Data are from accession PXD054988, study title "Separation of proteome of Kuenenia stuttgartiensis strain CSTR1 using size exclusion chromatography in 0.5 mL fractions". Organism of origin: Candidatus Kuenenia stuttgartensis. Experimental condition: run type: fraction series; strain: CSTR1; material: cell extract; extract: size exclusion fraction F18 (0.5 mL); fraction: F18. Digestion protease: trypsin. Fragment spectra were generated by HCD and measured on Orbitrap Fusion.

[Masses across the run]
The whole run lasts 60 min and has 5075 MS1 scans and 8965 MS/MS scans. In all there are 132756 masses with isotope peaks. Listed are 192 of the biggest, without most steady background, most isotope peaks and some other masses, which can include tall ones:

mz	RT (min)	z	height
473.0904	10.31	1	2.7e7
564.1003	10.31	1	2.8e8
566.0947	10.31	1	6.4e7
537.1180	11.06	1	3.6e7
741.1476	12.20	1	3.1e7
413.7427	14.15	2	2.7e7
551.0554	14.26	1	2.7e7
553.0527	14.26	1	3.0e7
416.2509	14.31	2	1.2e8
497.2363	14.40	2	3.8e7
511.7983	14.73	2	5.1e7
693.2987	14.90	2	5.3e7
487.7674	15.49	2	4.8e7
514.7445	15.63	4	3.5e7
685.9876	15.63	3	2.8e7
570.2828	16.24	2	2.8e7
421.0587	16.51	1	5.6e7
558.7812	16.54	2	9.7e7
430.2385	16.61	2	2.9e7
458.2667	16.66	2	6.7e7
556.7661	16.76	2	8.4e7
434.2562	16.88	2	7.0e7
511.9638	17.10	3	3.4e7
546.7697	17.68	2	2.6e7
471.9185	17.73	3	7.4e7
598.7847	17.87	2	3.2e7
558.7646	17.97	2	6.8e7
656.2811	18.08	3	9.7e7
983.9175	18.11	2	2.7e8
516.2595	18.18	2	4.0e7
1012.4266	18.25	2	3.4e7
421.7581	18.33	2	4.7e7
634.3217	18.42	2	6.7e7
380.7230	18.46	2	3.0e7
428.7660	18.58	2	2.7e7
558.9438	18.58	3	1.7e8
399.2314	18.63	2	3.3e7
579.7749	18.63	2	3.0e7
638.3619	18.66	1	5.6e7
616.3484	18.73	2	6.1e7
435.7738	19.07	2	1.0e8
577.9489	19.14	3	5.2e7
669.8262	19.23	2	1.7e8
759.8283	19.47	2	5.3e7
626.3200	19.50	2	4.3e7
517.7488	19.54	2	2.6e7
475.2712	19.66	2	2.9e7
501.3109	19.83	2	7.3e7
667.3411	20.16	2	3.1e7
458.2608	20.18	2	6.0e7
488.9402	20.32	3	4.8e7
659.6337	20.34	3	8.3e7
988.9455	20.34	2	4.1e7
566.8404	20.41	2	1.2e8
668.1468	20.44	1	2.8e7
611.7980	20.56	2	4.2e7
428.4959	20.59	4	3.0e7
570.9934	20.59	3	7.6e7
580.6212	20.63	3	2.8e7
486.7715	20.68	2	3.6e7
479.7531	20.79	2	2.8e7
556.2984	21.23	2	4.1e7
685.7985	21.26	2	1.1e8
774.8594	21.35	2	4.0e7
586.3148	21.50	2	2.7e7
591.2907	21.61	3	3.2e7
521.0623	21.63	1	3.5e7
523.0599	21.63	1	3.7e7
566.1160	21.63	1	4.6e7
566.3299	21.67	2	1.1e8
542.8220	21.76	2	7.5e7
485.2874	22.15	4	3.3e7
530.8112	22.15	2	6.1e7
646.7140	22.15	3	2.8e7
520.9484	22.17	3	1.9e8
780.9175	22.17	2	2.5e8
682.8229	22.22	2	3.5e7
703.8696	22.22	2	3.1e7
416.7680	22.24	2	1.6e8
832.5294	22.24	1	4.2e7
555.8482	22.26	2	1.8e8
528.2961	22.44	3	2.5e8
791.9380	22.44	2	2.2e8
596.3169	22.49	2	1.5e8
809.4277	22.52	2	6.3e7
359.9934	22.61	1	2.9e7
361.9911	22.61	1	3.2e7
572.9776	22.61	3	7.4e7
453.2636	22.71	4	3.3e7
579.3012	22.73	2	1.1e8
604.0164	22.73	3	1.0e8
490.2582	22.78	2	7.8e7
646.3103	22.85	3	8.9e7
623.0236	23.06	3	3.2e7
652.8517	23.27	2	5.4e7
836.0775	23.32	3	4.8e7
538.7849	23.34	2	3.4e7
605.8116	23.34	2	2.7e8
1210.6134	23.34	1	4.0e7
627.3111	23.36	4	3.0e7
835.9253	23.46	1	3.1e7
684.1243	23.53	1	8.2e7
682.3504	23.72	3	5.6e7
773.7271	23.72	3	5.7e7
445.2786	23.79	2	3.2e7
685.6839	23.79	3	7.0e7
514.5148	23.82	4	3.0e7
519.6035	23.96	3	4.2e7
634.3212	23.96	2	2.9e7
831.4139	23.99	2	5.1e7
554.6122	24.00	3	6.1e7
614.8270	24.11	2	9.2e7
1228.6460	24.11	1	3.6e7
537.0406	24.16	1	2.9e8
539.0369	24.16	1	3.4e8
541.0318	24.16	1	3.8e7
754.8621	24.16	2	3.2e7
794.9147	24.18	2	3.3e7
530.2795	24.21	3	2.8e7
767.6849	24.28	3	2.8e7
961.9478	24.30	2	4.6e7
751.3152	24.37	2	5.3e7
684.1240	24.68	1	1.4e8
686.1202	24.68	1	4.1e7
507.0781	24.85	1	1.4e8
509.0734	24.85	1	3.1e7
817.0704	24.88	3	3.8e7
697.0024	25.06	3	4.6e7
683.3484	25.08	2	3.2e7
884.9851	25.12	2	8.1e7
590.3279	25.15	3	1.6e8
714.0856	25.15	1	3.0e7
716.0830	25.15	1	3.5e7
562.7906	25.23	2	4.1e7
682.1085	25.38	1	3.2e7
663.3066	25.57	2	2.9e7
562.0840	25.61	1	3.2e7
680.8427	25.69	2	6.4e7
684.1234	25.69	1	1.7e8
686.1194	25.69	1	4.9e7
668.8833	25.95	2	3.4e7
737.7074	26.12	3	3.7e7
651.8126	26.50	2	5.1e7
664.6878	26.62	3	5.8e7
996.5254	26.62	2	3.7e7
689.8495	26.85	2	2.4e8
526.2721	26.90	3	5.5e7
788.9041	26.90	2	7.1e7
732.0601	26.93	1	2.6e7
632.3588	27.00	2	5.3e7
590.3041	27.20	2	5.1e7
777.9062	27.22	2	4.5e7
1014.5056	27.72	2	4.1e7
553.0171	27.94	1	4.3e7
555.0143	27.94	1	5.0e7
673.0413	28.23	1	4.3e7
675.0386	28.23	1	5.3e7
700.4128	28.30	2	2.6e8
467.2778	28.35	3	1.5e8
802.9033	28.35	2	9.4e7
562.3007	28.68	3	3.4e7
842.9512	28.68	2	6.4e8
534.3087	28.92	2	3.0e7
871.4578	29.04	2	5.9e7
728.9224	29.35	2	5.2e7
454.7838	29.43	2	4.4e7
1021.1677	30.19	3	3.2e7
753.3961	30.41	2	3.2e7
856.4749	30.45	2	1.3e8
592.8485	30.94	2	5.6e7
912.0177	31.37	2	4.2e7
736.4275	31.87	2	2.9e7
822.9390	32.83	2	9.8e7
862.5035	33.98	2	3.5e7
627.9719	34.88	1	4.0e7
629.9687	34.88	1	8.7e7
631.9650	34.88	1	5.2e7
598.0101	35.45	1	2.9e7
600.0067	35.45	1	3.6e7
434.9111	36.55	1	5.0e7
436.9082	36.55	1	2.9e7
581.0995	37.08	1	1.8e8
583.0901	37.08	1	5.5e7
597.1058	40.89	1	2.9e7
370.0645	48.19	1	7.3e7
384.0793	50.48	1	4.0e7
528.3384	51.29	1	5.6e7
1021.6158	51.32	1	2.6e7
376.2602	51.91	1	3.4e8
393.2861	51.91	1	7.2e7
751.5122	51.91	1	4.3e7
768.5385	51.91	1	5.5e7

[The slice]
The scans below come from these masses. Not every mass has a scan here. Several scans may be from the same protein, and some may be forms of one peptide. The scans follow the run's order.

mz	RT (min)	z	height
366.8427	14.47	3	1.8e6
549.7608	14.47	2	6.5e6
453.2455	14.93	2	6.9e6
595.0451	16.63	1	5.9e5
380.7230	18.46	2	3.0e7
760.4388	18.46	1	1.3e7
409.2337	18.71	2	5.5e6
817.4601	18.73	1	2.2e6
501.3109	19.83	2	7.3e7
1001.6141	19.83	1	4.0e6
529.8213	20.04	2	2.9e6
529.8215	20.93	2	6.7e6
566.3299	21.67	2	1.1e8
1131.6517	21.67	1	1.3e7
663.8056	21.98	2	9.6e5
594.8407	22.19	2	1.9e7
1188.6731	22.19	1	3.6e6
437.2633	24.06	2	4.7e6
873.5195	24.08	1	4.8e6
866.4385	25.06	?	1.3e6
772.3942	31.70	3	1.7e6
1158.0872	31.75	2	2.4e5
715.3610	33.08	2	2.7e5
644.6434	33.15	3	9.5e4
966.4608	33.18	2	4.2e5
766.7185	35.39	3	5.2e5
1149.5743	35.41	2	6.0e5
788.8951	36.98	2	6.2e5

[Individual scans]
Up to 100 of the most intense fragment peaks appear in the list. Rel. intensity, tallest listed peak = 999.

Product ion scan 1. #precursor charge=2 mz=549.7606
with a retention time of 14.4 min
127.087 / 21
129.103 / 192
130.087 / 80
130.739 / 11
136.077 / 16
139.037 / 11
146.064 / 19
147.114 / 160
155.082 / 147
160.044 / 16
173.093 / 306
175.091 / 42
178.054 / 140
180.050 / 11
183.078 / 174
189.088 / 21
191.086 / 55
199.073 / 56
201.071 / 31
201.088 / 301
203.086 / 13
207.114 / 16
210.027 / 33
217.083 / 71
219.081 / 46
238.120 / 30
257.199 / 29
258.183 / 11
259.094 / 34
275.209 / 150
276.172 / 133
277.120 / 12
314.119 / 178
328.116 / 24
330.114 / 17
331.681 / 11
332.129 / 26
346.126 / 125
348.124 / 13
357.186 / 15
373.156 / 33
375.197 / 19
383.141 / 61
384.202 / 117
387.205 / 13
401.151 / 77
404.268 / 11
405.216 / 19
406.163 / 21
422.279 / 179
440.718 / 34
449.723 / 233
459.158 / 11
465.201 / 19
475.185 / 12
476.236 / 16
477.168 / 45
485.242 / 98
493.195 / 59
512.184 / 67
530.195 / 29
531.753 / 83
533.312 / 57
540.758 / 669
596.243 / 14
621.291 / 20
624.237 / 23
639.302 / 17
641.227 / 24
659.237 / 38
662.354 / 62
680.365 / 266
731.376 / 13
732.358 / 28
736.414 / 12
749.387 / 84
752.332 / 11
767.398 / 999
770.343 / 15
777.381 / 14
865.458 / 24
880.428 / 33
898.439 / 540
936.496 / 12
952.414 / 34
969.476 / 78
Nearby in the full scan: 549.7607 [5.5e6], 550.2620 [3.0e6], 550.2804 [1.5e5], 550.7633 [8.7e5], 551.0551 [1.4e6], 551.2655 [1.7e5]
Peptide candidates:
1. EAMSEEFKK (99%)
Protein: Serine hydroxymethyltransferase (glyA, A0A2C9CE24, Kuenenia stuttgartiensis)
Peak identities: 129.103 [y1-H2O+], 130.087 [y1-NH3+], 147.114 [y1+], 173.093 [a2+], 175.091 [internal AM-CO], 183.078 [b2-H2O+], 189.088 [internal SE-CO], 191.086 [internal MS-CO], 199.073 [internal SE-H2O], 201.071 [internal MS-H2O], 201.088 [b2+], 203.086 [internal AM], 217.083 [internal SE], 219.081 [internal MS], 257.199 [y2-H2O+], 258.183 [y2-NH3+], 259.094 [internal EE], 275.209 [y2+], 276.172 [internal FK], 277.120 [internal EF], 314.119 [b3-H2O+], 328.116 [internal SEE-H2O], 330.114 [internal MSE-H2O], 331.681 [y5-H2O++], 332.129 [b3+], 346.126 [internal SEE], 348.124 [internal MSE], 375.197 [y6-H2O++], 384.202 [y6++], 387.205 [internal EFK-H2O], 401.151 [b4-H2O+], 404.268 [y3-H2O+], 405.216 [internal EFK], 406.163 [internal EEF], 422.279 [y3+], 440.718 [y7-H2O++], 449.723 [y7++], 476.236 [y8-H2O++], 477.168 [internal MSEE], 485.242 [y8++], 493.195 [internal SEEF], 530.195 [b5-H2O+], 533.312 [y4-H2O+], 540.758 [precursor-H2O++], 659.237 [b6-H2O+], 662.354 [y5-H2O+], 680.365 [y5+], 749.387 [y6-H2O+], 767.398 [y6+], 880.428 [y7-H2O+], 898.439 [y7+], 952.414 [b8+], 969.476 [y8+]

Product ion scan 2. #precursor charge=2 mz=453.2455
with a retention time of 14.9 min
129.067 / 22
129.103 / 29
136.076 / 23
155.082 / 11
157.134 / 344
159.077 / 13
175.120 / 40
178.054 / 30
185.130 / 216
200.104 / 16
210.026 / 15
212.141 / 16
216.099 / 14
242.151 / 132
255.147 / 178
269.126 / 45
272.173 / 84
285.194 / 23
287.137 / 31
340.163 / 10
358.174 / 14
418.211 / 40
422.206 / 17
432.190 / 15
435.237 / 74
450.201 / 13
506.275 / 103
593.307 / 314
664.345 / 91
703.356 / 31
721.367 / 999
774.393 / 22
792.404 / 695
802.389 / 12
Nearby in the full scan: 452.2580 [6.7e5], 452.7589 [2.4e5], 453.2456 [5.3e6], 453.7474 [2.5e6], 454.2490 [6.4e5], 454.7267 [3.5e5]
Peptide candidates:
1. IAGASAYPR (99%)
Protein: Serine hydroxymethyltransferase (glyA, A0A2C9CE24, Kuenenia stuttgartiensis)
Peak identities: 129.067 [internal AG], 136.076 [imm. Y], 157.134 [a2+], 159.077 [internal AS], 175.120 [y1+], 185.130 [b2+], 200.104 [internal AGA], 216.099 [internal GAS], 242.151 [b3+], 255.147 [y2-NH3+], 272.173 [y2+], 287.137 [internal AGAS], 418.211 [y3-NH3+], 435.237 [y3+], 506.275 [y4+], 593.307 [y5+], 664.345 [y6+], 703.356 [y7-H2O+], 721.367 [y7+], 774.393 [y8-H2O+], 792.404 [y8+]

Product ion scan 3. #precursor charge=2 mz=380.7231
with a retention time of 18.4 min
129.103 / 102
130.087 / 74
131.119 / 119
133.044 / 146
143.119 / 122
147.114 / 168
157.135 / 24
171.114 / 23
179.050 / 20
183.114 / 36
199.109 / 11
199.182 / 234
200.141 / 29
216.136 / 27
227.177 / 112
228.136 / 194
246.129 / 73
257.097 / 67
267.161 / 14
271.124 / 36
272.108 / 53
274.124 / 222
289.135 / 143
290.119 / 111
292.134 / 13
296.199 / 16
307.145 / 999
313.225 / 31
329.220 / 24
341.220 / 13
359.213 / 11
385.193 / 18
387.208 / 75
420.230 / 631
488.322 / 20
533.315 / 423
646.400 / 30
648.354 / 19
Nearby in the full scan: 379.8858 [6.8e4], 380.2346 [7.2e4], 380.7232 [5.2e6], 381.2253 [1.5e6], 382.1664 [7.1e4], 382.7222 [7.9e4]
Peptide candidates:
1. GGLILC[+57.0215]K (99%)
Protein: Serine hydroxymethyltransferase (glyA, A0A2C9CE24, Kuenenia stuttgartiensis)
Peak identities: 129.103 [y1-H2O+], 130.087 [y1-NH3+], 133.044 [imm. C(cam)], 143.119 [internal GL-CO], 147.114 [y1+], 171.114 [internal GL], 199.182 [internal LI-CO], 200.141 [a3+], 227.177 [internal LI], 228.136 [b3+], 246.129 [internal LC[+57.0215]-CO], 267.161 [y4++], 274.124 [internal LC[+57.0215]], 289.135 [y2-H2O+], 290.119 [y2-NH3+], 307.145 [y2+], 313.225 [a4+], 341.220 [b4+], 387.208 [internal ILC[+57.0215]], 420.230 [y3+], 533.315 [y4+], 646.400 [y5+]

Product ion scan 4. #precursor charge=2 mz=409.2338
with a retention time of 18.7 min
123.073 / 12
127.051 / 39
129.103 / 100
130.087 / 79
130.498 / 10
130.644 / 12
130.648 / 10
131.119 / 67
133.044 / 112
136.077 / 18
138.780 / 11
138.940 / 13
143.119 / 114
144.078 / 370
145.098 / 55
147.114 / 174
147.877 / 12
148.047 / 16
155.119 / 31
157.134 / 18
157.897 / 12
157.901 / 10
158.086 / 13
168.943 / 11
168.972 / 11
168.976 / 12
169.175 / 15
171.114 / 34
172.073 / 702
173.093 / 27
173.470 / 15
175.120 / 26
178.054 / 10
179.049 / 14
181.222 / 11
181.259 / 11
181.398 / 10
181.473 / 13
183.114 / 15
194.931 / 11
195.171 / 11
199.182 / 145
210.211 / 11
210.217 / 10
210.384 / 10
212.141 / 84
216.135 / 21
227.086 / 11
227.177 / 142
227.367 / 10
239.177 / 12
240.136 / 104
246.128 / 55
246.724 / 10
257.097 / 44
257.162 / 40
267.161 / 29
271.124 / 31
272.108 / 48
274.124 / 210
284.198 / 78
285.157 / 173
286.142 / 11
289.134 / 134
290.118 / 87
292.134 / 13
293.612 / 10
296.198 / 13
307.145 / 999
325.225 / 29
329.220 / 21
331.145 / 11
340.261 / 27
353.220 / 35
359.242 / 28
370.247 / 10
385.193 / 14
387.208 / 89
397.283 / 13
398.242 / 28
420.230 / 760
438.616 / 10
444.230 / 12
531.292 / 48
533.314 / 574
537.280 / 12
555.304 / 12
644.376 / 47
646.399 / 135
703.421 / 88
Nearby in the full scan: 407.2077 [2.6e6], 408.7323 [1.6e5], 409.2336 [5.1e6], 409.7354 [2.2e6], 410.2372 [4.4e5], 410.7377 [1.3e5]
Compared with scan 3, the neutral mass is about 57.02 Da heavier. Shared peaks include that scan's y1+, y2+, y3+, y4+, y4++ and y5+. Moved by the same mass: that scan's b3+ to 285.157, b4+ to 398.242.
Peptide candidates:
1. [+57.0215]-GGLILC[+57.0215]K (90%)
Protein: Serine hydroxymethyltransferase (glyA, A0A2C9CE24, Kuenenia stuttgartiensis)
Peak identities: 129.103 [y1-H2O+], 130.087 [y1-NH3+], 133.044 [imm. C(cam)], 143.119 [internal GL-CO], 144.078 [a2+], 147.114 [y1+], 171.114 [internal GL], 172.073 [b2+], 199.182 [internal LI-CO], 227.177 [internal LI], 246.128 [internal LC[+57.0215]-CO], 257.162 [a3+], 267.161 [y4++], 274.124 [internal LC[+57.0215]], 284.198 [internal GLI], 285.157 [b3+], 289.134 [y2-H2O+], 290.118 [y2-NH3+], 307.145 [y2+], 340.261 [internal LIL], 370.247 [a4+], 387.208 [internal ILC[+57.0215]], 397.283 [internal GLIL], 398.242 [b4+], 420.230 [y3+], 533.314 [y4+], 646.399 [y5+], 703.421 [y6+]

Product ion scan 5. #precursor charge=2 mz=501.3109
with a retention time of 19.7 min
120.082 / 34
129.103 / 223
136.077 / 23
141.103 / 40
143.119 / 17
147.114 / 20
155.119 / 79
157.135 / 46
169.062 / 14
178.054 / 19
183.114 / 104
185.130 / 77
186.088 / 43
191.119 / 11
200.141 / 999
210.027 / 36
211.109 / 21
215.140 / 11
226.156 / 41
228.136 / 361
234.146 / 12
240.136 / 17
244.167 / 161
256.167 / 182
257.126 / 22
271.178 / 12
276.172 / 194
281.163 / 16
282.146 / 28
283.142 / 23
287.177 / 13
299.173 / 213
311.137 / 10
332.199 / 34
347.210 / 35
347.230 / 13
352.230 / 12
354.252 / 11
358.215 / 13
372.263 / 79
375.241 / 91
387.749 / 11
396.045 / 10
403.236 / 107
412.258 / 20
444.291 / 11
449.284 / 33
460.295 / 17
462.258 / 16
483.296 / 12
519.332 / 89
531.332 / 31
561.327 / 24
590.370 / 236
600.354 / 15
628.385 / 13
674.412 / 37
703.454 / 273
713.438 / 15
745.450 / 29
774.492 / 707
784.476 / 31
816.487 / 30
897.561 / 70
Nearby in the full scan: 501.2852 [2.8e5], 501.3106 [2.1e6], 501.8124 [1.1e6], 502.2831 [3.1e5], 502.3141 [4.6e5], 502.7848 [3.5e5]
Peptide candidates:
1. NIALAFKPK (99%)
Protein: Serine hydroxymethyltransferase (glyA, A0A2C9CE24, Kuenenia stuttgartiensis)
Peak identities: 120.082 [imm. F], 129.103 [y1-H2O+], 147.114 [y1+], 157.135 [internal IA-CO], 185.130 [internal IA], 200.141 [a2+], 211.109 [b2-NH3+], 226.156 [y2-H2O+], 228.136 [b2+], 244.167 [y2+], 256.167 [internal ALA], 271.178 [a3+], 276.172 [internal FK], 281.163 [b3-H2O+], 282.146 [b3-NH3+], 287.177 [y5-NH3++], 299.173 [b3+], 332.199 [internal LAF], 347.210 [internal AFK], 352.230 [y6++], 354.252 [y3-H2O+], 372.263 [y3+], 387.749 [y7++], 403.236 [internal ALAF], 412.258 [b4+], 444.291 [y8++], 460.295 [internal LAFK], 483.296 [b5+], 519.332 [y4+], 590.370 [y5+], 703.454 [y6+], 774.492 [y7+]

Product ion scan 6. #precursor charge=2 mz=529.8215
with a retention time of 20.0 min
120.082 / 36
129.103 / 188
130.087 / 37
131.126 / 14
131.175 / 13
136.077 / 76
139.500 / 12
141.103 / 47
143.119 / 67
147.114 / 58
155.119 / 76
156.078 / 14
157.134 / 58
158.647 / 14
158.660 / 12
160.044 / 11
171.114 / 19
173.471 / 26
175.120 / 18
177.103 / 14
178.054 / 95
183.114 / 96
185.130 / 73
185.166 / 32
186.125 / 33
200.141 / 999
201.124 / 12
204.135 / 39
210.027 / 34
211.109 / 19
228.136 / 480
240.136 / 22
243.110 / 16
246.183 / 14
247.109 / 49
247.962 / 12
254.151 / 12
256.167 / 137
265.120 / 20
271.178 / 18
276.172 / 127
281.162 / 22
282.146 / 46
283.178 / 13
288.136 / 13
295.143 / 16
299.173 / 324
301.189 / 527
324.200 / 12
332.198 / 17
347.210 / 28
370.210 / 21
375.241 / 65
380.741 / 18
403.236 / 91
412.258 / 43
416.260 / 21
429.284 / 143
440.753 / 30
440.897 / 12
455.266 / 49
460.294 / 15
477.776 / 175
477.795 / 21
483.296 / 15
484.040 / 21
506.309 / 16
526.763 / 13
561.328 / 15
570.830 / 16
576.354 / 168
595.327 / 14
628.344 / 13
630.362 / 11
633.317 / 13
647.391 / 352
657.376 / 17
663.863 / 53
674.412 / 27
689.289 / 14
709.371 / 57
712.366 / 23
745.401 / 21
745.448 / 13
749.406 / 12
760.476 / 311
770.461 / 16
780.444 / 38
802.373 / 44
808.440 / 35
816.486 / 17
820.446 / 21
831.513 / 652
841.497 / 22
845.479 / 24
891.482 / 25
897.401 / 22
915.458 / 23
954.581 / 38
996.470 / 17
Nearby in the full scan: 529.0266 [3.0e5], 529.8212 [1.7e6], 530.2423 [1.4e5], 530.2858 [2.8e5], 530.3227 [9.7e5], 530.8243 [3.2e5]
Peptide candidates: none found

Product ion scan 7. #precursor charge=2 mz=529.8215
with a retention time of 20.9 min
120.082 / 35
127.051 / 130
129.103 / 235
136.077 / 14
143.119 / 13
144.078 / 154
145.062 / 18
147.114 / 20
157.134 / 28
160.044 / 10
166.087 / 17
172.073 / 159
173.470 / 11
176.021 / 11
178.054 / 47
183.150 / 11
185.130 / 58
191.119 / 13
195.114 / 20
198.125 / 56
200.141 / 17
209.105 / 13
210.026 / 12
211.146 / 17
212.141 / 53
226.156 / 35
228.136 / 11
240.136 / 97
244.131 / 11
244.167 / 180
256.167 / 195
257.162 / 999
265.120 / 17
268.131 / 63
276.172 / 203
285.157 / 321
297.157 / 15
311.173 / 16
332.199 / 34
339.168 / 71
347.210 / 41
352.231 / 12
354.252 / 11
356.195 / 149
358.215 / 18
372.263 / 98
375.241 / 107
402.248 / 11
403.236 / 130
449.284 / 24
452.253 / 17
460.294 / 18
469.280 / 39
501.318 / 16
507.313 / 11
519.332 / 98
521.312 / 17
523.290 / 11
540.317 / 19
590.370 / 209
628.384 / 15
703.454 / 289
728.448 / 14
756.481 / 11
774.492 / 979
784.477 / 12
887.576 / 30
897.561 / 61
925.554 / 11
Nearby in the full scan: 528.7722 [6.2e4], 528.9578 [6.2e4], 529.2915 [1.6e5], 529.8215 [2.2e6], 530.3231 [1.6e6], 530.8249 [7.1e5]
Compared with scan 5, the neutral mass is about 57.02 Da heavier. Shared peaks include scan 5's y1+, y2+, y3+, y4+, y5+, y6+, y6++ and y7+. Moved by the same mass: that scan's b2+ to 285.157, b3+ to 356.195, b4+ to 469.280, b5+ to 540.317.
Peptide candidates:
1. [+57.0215]-NIALAFKPK (65%)
Protein: Serine hydroxymethyltransferase (glyA, A0A2C9CE24, Kuenenia stuttgartiensis), if the peptide is right
Peak identities: 120.082 [imm. F], 129.103 [y1-H2O+], 144.078 [a1+], 147.114 [y1+], 157.134 [internal IA-CO], 172.073 [b1+], 185.130 [internal IA], 226.156 [y2-H2O+], 244.167 [y2+], 256.167 [internal ALA], 257.162 [a2+], 268.131 [b2-NH3+], 276.172 [internal FK], 285.157 [b2+], 332.199 [internal LAF], 339.168 [b3-NH3+], 347.210 [internal AFK], 352.231 [y6++], 354.252 [y3-H2O+], 356.195 [b3+], 372.263 [y3+], 403.236 [internal ALAF], 452.253 [b4-NH3+], 460.294 [internal LAFK], 469.280 [b4+], 501.318 [y4-H2O+], 519.332 [y4+], 521.312 [precursor-NH3++], 523.290 [b5-NH3+], 540.317 [b5+], 590.370 [y5+], 703.454 [y6+], 774.492 [y7+], 887.576 [y8+]

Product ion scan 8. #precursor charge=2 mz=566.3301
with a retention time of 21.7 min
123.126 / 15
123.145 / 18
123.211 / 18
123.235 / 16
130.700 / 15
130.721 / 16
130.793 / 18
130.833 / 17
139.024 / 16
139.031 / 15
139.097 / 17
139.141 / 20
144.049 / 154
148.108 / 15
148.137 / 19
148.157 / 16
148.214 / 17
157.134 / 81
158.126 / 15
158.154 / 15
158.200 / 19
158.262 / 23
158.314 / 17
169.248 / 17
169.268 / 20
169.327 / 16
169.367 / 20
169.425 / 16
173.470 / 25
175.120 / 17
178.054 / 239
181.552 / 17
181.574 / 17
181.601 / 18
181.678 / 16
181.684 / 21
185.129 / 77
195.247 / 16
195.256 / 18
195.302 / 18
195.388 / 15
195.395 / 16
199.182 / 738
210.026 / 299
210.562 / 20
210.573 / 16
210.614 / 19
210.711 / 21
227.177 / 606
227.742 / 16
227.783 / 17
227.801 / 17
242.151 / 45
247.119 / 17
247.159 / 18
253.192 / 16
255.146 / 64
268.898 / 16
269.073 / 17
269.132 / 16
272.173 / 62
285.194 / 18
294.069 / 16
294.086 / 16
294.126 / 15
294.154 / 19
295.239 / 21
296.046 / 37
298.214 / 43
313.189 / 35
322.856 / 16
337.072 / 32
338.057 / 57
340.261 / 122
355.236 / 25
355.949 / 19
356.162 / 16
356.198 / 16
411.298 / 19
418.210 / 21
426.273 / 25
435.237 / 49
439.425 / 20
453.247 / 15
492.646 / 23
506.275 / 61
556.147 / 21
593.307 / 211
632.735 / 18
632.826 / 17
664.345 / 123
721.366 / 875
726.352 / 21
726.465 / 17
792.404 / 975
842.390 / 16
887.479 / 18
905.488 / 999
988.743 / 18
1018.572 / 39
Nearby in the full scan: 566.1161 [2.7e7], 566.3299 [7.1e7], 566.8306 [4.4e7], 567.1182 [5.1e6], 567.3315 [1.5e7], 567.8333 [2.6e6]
Relative to scan 2, this peptide measures about 226.17 Da heavier. Shared peaks include that scan's y1+, y2+, y3+, y4+, y5+, y6+, y7+ and y8+. Shifted by that mass: that scan's b2+ to 411.298 (b4+ here).
Peptide candidates:
1. LIIAGASAYPR (99%)
Protein: Serine hydroxymethyltransferase (glyA, A0A2C9CE24, Kuenenia stuttgartiensis)
Peak identities: 157.134 [internal IA-CO], 175.120 [y1+], 185.129 [internal IA], 199.182 [a2+], 227.177 [b2+], 242.151 [internal IAG], 255.146 [y2-NH3+], 272.173 [y2+], 298.214 [internal IIA], 313.189 [internal IAGA], 340.261 [b3+], 355.236 [internal IIAG], 411.298 [b4+], 418.210 [y3-NH3+], 435.237 [y3+], 453.247 [y9++], 506.275 [y4+], 593.307 [y5+], 664.345 [y6+], 721.366 [y7+], 792.404 [y8+], 887.479 [y9-H2O+], 905.488 [y9+], 1018.572 [y10+]

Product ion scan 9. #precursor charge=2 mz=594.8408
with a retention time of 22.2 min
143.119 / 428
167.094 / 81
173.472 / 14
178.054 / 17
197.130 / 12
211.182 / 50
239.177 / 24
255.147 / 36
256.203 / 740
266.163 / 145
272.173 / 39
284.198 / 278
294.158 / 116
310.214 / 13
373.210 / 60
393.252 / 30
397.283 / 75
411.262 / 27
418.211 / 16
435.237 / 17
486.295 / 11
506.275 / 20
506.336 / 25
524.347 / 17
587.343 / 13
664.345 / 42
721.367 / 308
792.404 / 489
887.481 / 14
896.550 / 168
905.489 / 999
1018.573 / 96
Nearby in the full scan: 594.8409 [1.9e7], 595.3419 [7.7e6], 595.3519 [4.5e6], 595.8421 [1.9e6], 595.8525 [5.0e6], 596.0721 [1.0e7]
Against scan 8, the neutral mass is about 57.02 Da heavier. Recurring here: that scan's y2+, y3+, y4+, y6+, y7+, y8+, y9+ and y10+. Shifted by that mass: scan 8's b2+ to 284.198, b3+ to 397.283.
Peptide candidates:
1. [+57.0215]-LIIAGASAYPR (85%)
Protein: Serine hydroxymethyltransferase (glyA, A0A2C9CE24, Kuenenia stuttgartiensis)
Peak identities: 143.119 [a1+], 255.147 [y2-NH3+], 256.203 [a2+], 272.173 [y2+], 284.198 [b2+], 397.283 [b3+], 418.211 [y3-NH3+], 435.237 [y3+], 506.275 [y4+], 664.345 [y6+], 721.367 [y7+], 792.404 [y8+], 887.481 [y9-H2O+], 905.489 [y9+], 1018.573 [y10+]

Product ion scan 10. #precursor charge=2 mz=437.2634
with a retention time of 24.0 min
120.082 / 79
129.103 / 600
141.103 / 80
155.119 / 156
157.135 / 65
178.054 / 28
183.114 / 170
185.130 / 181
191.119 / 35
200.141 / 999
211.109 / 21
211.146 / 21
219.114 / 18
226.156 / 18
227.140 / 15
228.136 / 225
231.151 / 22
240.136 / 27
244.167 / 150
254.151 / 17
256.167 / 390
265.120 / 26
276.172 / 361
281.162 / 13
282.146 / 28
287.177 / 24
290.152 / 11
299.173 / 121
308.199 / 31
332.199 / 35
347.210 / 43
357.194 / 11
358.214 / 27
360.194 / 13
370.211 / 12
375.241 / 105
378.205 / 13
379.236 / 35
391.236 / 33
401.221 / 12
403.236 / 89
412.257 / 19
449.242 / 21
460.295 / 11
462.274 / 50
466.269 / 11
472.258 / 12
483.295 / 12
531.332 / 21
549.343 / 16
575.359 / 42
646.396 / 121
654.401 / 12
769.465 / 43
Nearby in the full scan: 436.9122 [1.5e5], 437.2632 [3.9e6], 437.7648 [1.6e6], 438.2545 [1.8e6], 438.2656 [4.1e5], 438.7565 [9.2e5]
Relative to scan 5, the neutral mass is about 128.10 Da lighter. The peaks in common include scan 5's b2+, b3+, b4+ and b5+. Moved by the same mass: scan 5's y3+ to 244.167 (y2+ here), y4+ to 391.236 (y3+ here), y5+ to 462.274 (y4+ here), y6+ to 575.359 (y5+ here), y7+ to 646.396 (y6+ here).
Peptide candidates:
1. NIALAFKP (99%)
Protein: Serine hydroxymethyltransferase (glyA, A0A2C9CE24, Kuenenia stuttgartiensis)
Peak identities: 120.082 [imm. F], 157.135 [internal IA-CO], 185.130 [internal IA], 191.119 [internal AF-CO], 200.141 [a2+], 211.109 [b2-NH3+], 219.114 [internal AF], 226.156 [y2-H2O+], 227.140 [y2-NH3+], 228.136 [b2+], 244.167 [y2+], 256.167 [internal ALA], 276.172 [internal FK], 281.162 [b3-H2O+], 282.146 [b3-NH3+], 299.173 [b3+], 332.199 [internal LAF], 347.210 [internal AFK], 391.236 [y3+], 403.236 [internal ALAF], 412.257 [b4+], 460.295 [internal LAFK], 462.274 [y4+], 466.269 [b5-NH3+], 483.295 [b5+], 575.359 [y5+], 646.396 [y6+]

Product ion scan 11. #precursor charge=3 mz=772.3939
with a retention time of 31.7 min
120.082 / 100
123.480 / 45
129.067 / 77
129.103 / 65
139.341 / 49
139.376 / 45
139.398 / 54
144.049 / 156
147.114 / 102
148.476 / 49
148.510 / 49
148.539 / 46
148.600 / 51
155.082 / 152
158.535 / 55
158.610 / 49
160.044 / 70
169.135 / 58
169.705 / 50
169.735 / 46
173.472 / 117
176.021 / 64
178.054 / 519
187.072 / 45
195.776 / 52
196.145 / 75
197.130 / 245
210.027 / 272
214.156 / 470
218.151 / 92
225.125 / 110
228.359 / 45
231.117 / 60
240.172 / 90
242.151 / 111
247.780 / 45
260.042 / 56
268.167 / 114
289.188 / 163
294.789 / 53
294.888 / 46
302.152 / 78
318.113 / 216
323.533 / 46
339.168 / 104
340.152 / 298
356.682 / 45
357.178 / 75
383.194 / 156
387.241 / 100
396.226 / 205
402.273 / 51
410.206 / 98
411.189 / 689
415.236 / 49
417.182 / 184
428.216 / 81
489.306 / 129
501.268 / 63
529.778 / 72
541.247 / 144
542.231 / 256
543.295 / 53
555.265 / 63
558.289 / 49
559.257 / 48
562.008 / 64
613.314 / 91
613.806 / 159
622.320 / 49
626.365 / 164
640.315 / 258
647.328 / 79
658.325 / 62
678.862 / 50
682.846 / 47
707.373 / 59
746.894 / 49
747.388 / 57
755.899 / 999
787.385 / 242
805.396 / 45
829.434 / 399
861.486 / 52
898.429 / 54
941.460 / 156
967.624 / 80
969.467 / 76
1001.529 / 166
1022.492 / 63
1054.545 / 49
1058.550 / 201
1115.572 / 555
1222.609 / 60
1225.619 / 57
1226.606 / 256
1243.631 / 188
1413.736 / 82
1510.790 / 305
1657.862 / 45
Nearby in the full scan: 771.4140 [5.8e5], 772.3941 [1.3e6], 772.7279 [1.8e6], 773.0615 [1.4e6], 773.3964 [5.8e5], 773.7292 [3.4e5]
Peptide candidates:
1. QIDAMVFPGIQGGPFMHSIAAK (99%)
Protein: Serine hydroxymethyltransferase (glyA, A0A2C9CE24, Kuenenia stuttgartiensis)
Peak identities: 120.082 [imm. F], 129.103 [y1-H2O+], 147.114 [y1+], 155.082 [internal PG], 187.072 [internal DA], 214.156 [a2+], 218.151 [y2+], 225.125 [b2-NH3+], 231.117 [internal MV], 242.151 [b2+], 268.167 [internal PGI], 289.188 [y3+], 302.152 [internal FPG], 318.113 [internal DAM], 339.168 [b3-H2O+], 340.152 [b3-NH3+], 357.178 [b3+], 396.226 [internal PGIQ], 402.273 [y4+], 410.206 [b4-H2O+], 411.189 [b4-NH3+], 415.236 [internal FPGI], 417.182 [internal DAMV], 428.216 [b4+], 489.306 [y5+], 501.268 [y9++], 529.778 [y10++], 541.247 [b5-H2O+], 542.231 [b5-NH3+], 558.289 [y11++], 559.257 [b5+], 613.314 [y12-H2O++], 613.806 [y12-NH3++], 622.320 [y12++], 626.365 [y6+], 640.315 [b6-H2O+], 658.325 [b6+], 678.862 [y13++], 707.373 [y14++], 746.894 [y15-H2O++], 747.388 [y15-NH3++], 755.899 [y15++], 787.385 [b7-H2O+], 805.396 [b7+], 829.434 [y16++], 941.460 [b9-H2O+], 1001.529 [y9+], 1054.545 [b10-H2O+], 1058.550 [y10+], 1115.572 [y11+], 1225.619 [y12-H2O+], 1226.606 [y12-NH3+], 1243.631 [y12+], 1413.736 [y14+], 1510.790 [y15+], 1657.862 [y16+]

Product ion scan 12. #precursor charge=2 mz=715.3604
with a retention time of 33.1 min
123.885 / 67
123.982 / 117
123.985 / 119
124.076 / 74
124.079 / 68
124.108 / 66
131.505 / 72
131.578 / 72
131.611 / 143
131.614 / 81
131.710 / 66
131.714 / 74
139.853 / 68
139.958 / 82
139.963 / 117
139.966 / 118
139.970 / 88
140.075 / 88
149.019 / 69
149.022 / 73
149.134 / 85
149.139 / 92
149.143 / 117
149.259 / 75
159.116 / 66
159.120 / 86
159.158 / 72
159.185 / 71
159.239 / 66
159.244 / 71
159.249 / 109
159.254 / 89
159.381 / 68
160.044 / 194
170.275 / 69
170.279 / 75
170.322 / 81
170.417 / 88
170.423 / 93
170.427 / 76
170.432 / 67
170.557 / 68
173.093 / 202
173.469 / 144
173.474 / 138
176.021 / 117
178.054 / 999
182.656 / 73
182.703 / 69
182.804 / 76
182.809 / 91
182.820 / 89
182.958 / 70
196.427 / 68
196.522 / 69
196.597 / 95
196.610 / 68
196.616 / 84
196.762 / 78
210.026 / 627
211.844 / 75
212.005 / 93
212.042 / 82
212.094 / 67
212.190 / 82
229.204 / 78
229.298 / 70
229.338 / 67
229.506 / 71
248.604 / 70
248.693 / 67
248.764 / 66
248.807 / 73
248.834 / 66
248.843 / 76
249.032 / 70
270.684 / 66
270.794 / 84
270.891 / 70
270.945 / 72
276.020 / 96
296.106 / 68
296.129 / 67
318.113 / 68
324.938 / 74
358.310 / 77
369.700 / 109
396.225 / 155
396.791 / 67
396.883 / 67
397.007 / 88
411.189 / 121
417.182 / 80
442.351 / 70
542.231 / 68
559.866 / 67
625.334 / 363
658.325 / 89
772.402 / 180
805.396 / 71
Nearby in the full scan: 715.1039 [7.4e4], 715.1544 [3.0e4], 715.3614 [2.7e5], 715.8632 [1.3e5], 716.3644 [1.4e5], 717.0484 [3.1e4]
Peptide candidates:
1. QIDAMVFPGIQGGP (35%)
Protein: Serine hydroxymethyltransferase (glyA, A0A2C9CE24, Kuenenia stuttgartiensis), if the peptide is right
Peak identities: 173.093 [y2+], 411.189 [b4-NH3+], 542.231 [b5-NH3+], 625.334 [y7+], 658.325 [b6+], 772.402 [y8+], 805.396 [b7+]

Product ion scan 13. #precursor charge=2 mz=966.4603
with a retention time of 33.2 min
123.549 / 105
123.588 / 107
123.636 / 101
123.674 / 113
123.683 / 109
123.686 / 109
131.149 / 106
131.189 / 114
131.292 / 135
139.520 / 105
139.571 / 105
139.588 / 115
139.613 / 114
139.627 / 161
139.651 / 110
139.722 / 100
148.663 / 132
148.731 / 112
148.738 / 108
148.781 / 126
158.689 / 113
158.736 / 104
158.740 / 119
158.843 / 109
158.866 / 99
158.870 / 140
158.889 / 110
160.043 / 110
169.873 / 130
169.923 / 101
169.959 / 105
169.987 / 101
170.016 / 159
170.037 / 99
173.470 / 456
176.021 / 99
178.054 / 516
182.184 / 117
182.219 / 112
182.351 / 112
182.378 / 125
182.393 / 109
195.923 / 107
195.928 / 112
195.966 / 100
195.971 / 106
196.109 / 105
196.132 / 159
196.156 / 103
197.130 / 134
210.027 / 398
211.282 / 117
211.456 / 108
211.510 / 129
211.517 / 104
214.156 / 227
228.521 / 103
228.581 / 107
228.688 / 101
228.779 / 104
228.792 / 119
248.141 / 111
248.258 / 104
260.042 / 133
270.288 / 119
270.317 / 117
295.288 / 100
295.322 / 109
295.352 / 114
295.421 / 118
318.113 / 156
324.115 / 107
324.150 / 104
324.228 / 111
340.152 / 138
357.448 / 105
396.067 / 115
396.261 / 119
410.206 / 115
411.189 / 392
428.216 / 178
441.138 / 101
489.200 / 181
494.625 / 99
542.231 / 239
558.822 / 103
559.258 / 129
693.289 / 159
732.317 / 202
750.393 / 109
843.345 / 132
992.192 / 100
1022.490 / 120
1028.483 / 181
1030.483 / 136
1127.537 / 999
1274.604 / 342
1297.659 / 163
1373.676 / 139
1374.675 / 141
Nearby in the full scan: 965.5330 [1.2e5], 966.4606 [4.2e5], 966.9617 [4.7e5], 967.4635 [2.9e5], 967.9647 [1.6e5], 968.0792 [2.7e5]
Compared with scan 11, the neutral mass is about 383.25 Da lighter. Recurring here: that scan's b4+ and b5+. Moved by the same mass: scan 11's y11+ to 732.317 (y7+ here), y14+ to 1030.483 (y10+ here), y15+ to 1127.537 (y11+ here), y16+ to 1274.604 (y12+ here).
Peptide candidates:
1. QIDAMVFPGIQGGPFMHS (90%)
Protein: Serine hydroxymethyltransferase (glyA, A0A2C9CE24, Kuenenia stuttgartiensis)
Peak identities: 214.156 [a2+], 318.113 [internal DAM], 340.152 [b3-NH3+], 410.206 [b4-H2O+], 411.189 [b4-NH3+], 428.216 [b4+], 542.231 [b5-NH3+], 559.258 [b5+], 732.317 [y7+], 843.345 [y8-NH3+], 1030.483 [y10+], 1127.537 [y11+], 1274.604 [y12+], 1373.676 [y13+], 1374.675 [y13+ 13C]

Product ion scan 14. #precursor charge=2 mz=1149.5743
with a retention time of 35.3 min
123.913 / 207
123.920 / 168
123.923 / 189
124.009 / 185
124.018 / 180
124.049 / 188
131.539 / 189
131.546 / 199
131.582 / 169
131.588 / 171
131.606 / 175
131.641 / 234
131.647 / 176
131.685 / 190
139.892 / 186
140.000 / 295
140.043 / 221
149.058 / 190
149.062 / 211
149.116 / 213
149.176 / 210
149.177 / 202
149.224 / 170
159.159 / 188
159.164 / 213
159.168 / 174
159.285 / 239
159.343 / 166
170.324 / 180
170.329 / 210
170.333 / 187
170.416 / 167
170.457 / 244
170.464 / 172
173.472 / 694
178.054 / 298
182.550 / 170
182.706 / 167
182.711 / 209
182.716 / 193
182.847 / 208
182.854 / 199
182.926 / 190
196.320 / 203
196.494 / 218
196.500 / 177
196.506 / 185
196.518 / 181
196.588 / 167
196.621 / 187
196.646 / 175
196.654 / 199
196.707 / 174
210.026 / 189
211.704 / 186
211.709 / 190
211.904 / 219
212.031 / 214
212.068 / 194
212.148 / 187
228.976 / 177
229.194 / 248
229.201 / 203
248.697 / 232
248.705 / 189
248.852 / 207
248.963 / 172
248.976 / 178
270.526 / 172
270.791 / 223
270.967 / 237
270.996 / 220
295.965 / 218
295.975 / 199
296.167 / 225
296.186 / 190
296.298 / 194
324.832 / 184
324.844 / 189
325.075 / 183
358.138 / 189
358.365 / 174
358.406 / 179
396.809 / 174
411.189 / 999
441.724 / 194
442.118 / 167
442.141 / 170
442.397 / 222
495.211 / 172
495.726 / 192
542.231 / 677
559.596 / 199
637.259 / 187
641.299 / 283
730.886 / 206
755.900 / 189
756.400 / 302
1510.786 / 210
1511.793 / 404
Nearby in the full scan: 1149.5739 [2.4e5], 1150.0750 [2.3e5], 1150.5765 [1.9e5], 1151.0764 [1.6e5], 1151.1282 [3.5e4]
Against scan 11, the neutral mass is about 17.03 Da lighter. The peaks in common include scan 11's y15+ and y15++. Shifted by that mass: that scan's b4+ to 411.189, b5+ to 542.231, b6+ to 641.299.
Peptide candidates:
1. [-17.0265]-QIDAMVFPGIQGGPFMHSIAAK (60%)
Protein: Serine hydroxymethyltransferase (glyA, A0A2C9CE24, Kuenenia stuttgartiensis), if the peptide is right
Peak identities: 411.189 [b4+], 542.231 [b5+], 641.299 [b6+], 755.900 [y15++], 756.400 [y15++ 13C], 1510.786 [y15+]

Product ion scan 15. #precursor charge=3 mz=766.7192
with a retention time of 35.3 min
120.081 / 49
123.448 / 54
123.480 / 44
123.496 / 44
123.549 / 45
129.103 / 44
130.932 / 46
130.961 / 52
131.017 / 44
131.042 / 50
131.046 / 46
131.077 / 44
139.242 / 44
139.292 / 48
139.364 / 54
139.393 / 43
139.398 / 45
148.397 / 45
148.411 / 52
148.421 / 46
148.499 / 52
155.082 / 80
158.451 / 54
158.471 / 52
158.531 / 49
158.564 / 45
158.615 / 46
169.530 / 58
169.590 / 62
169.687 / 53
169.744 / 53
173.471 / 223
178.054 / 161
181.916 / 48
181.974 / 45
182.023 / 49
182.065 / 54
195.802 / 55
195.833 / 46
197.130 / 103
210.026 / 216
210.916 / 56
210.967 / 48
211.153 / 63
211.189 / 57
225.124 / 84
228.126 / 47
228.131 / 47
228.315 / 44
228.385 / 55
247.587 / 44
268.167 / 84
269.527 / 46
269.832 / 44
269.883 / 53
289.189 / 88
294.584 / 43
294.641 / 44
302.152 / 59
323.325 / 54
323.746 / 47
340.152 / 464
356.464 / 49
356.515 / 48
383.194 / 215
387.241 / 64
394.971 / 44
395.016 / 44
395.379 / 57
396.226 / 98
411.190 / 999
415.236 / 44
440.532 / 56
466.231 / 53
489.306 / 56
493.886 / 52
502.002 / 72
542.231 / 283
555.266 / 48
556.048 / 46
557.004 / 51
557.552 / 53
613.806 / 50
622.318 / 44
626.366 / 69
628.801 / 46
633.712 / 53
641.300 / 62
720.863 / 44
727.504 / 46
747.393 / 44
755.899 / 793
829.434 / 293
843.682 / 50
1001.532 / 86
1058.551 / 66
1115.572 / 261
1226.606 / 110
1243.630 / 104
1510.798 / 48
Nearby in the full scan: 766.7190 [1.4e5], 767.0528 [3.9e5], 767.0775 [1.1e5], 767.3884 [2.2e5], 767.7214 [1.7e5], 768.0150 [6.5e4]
Relative to scan 11, this peptide measures about 17.02 Da lighter. The peaks in common include that scan's y9+, y10+, y11+, y12+, y12++, y15+, y15++ and y16++. Shifted by that mass: scan 11's b2+ to 225.124, b3+ to 340.152, b4+ to 411.190, b5+ to 542.231, b6+ to 641.300.
Peptide candidates:
1. [-17.0265]-QIDAMVFPGIQGGPFMHSIAAK (99%)
Protein: Serine hydroxymethyltransferase (glyA, A0A2C9CE24, Kuenenia stuttgartiensis)
Peak identities: 120.081 [imm. F], 129.103 [y1-H2O+], 155.082 [internal PG], 197.130 [a2+], 225.124 [b2+], 268.167 [internal PGI], 289.189 [y3+], 302.152 [internal FPG], 340.152 [b3+], 383.194 [a4+], 396.226 [internal PGIQ], 411.190 [b4+], 415.236 [internal FPGI], 489.306 [y5+], 542.231 [b5+], 613.806 [y12-NH3++], 622.318 [y12++], 626.366 [y6+], 641.300 [b6+], 747.393 [y15-NH3++], 755.899 [y15++], 829.434 [y16++], 1001.532 [y9+], 1058.551 [y10+], 1115.572 [y11+], 1226.606 [y12-NH3+], 1243.630 [y12+], 1510.798 [y15+]

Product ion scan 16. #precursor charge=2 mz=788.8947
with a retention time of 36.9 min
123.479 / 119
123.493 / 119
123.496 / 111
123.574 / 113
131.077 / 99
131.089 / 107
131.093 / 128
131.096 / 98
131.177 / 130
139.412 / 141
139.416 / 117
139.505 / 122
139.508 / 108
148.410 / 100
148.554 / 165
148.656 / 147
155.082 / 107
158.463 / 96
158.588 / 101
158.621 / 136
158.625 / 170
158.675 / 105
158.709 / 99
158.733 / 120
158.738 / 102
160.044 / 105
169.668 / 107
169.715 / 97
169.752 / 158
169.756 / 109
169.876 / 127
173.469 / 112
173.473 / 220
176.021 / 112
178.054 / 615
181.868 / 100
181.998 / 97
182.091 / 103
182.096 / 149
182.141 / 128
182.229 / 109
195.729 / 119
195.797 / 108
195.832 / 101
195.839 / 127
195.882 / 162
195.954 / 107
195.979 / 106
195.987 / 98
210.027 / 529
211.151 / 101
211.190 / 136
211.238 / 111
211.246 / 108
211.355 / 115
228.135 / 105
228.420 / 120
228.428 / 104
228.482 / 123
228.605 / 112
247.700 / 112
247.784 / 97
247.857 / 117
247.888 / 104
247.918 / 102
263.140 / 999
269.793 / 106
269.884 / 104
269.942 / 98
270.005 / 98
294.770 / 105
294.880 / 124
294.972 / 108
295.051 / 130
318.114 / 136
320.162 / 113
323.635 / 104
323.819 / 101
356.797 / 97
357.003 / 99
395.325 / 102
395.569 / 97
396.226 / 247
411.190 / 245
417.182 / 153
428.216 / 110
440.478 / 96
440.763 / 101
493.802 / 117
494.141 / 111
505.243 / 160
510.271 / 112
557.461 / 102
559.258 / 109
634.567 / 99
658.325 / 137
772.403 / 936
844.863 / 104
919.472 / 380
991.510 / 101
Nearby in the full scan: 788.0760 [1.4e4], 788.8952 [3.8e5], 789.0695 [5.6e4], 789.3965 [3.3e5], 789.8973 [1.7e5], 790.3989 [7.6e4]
Relative to scan 13, this peptide measures about 355.13 Da lighter. Shared peaks include scan 13's b4+ and b5+. Shifted by that mass: that scan's y11+ to 772.403 (y8+ here), y12+ to 919.472 (y9+ here).
Peptide candidates:
1. QIDAMVFPGIQGGPF (65%)
2. IQDAMVFPGIQGGPF (35%)
The order of two neighbouring residues is in doubt.
Protein: Serine hydroxymethyltransferase (glyA, A0A2C9CE24, Kuenenia stuttgartiensis), if the peptide is right
Peak identities (best match): 263.140 [y2+], 318.114 [internal DAM], 320.162 [y3+], 396.226 [internal PGIQ], 411.190 [b4-NH3+], 417.182 [internal DAMV], 428.216 [b4+], 505.243 [y5+], 510.271 [internal PGIQGG], 559.258 [b5+], 658.325 [b6+], 772.403 [y8+], 919.472 [y9+]

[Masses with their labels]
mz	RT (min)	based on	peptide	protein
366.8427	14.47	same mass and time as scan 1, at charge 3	EAMSEEFKK	glyA
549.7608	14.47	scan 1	EAMSEEFKK	glyA
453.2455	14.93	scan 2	IAGASAYPR	glyA
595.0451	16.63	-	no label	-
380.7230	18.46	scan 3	GGLILC[+57.0215]K	glyA
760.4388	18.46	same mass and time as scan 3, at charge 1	GGLILC[+57.0215]K	glyA
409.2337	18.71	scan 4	[+57.0215]-GGLILC[+57.0215]K	glyA
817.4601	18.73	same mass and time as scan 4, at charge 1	[+57.0215]-GGLILC[+57.0215]K	glyA
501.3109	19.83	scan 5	NIALAFKPK	glyA
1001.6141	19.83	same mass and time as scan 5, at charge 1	NIALAFKPK	glyA
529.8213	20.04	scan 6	no label	-
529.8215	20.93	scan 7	[+57.0215]-NIALAFKPK (uncertain)	glyA, if the peptide is right
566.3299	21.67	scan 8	LIIAGASAYPR	glyA
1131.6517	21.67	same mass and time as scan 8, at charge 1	LIIAGASAYPR	glyA
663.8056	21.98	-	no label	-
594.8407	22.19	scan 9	[+57.0215]-LIIAGASAYPR	glyA
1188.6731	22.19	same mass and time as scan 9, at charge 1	[+57.0215]-LIIAGASAYPR	glyA
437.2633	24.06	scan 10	NIALAFKP	glyA
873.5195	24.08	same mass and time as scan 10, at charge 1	NIALAFKP	glyA
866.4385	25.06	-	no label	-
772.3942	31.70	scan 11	QIDAMVFPGIQGGPFMHSIAAK	glyA
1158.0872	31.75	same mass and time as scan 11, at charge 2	QIDAMVFPGIQGGPFMHSIAAK	glyA
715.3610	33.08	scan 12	QIDAMVFPGIQGGP (only a guess)	glyA, if the peptide is right
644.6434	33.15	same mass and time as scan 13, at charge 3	QIDAMVFPGIQGGPFMHS	glyA
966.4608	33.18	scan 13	QIDAMVFPGIQGGPFMHS	glyA
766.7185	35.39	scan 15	[-17.0265]-QIDAMVFPGIQGGPFMHSIAAK	glyA
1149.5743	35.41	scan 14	[-17.0265]-QIDAMVFPGIQGGPFMHSIAAK (uncertain)	glyA, if the peptide is right
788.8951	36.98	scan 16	QIDAMVFPGIQGGPF (uncertain)	glyA, if the peptide is right

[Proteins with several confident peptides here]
- Scans 1, 2, 3, 4, 5, 8, 9, 10, 11, 13 and 15: 8 peptides of Serine hydroxymethyltransferase (glyA, A0A2C9CE24, Kuenenia stuttgartiensis). These scans cover residues 157-176, 233-239, 245-266 and 272-280 of its 419 residues. Scans 7, 12, 14 and 16 may belong here too.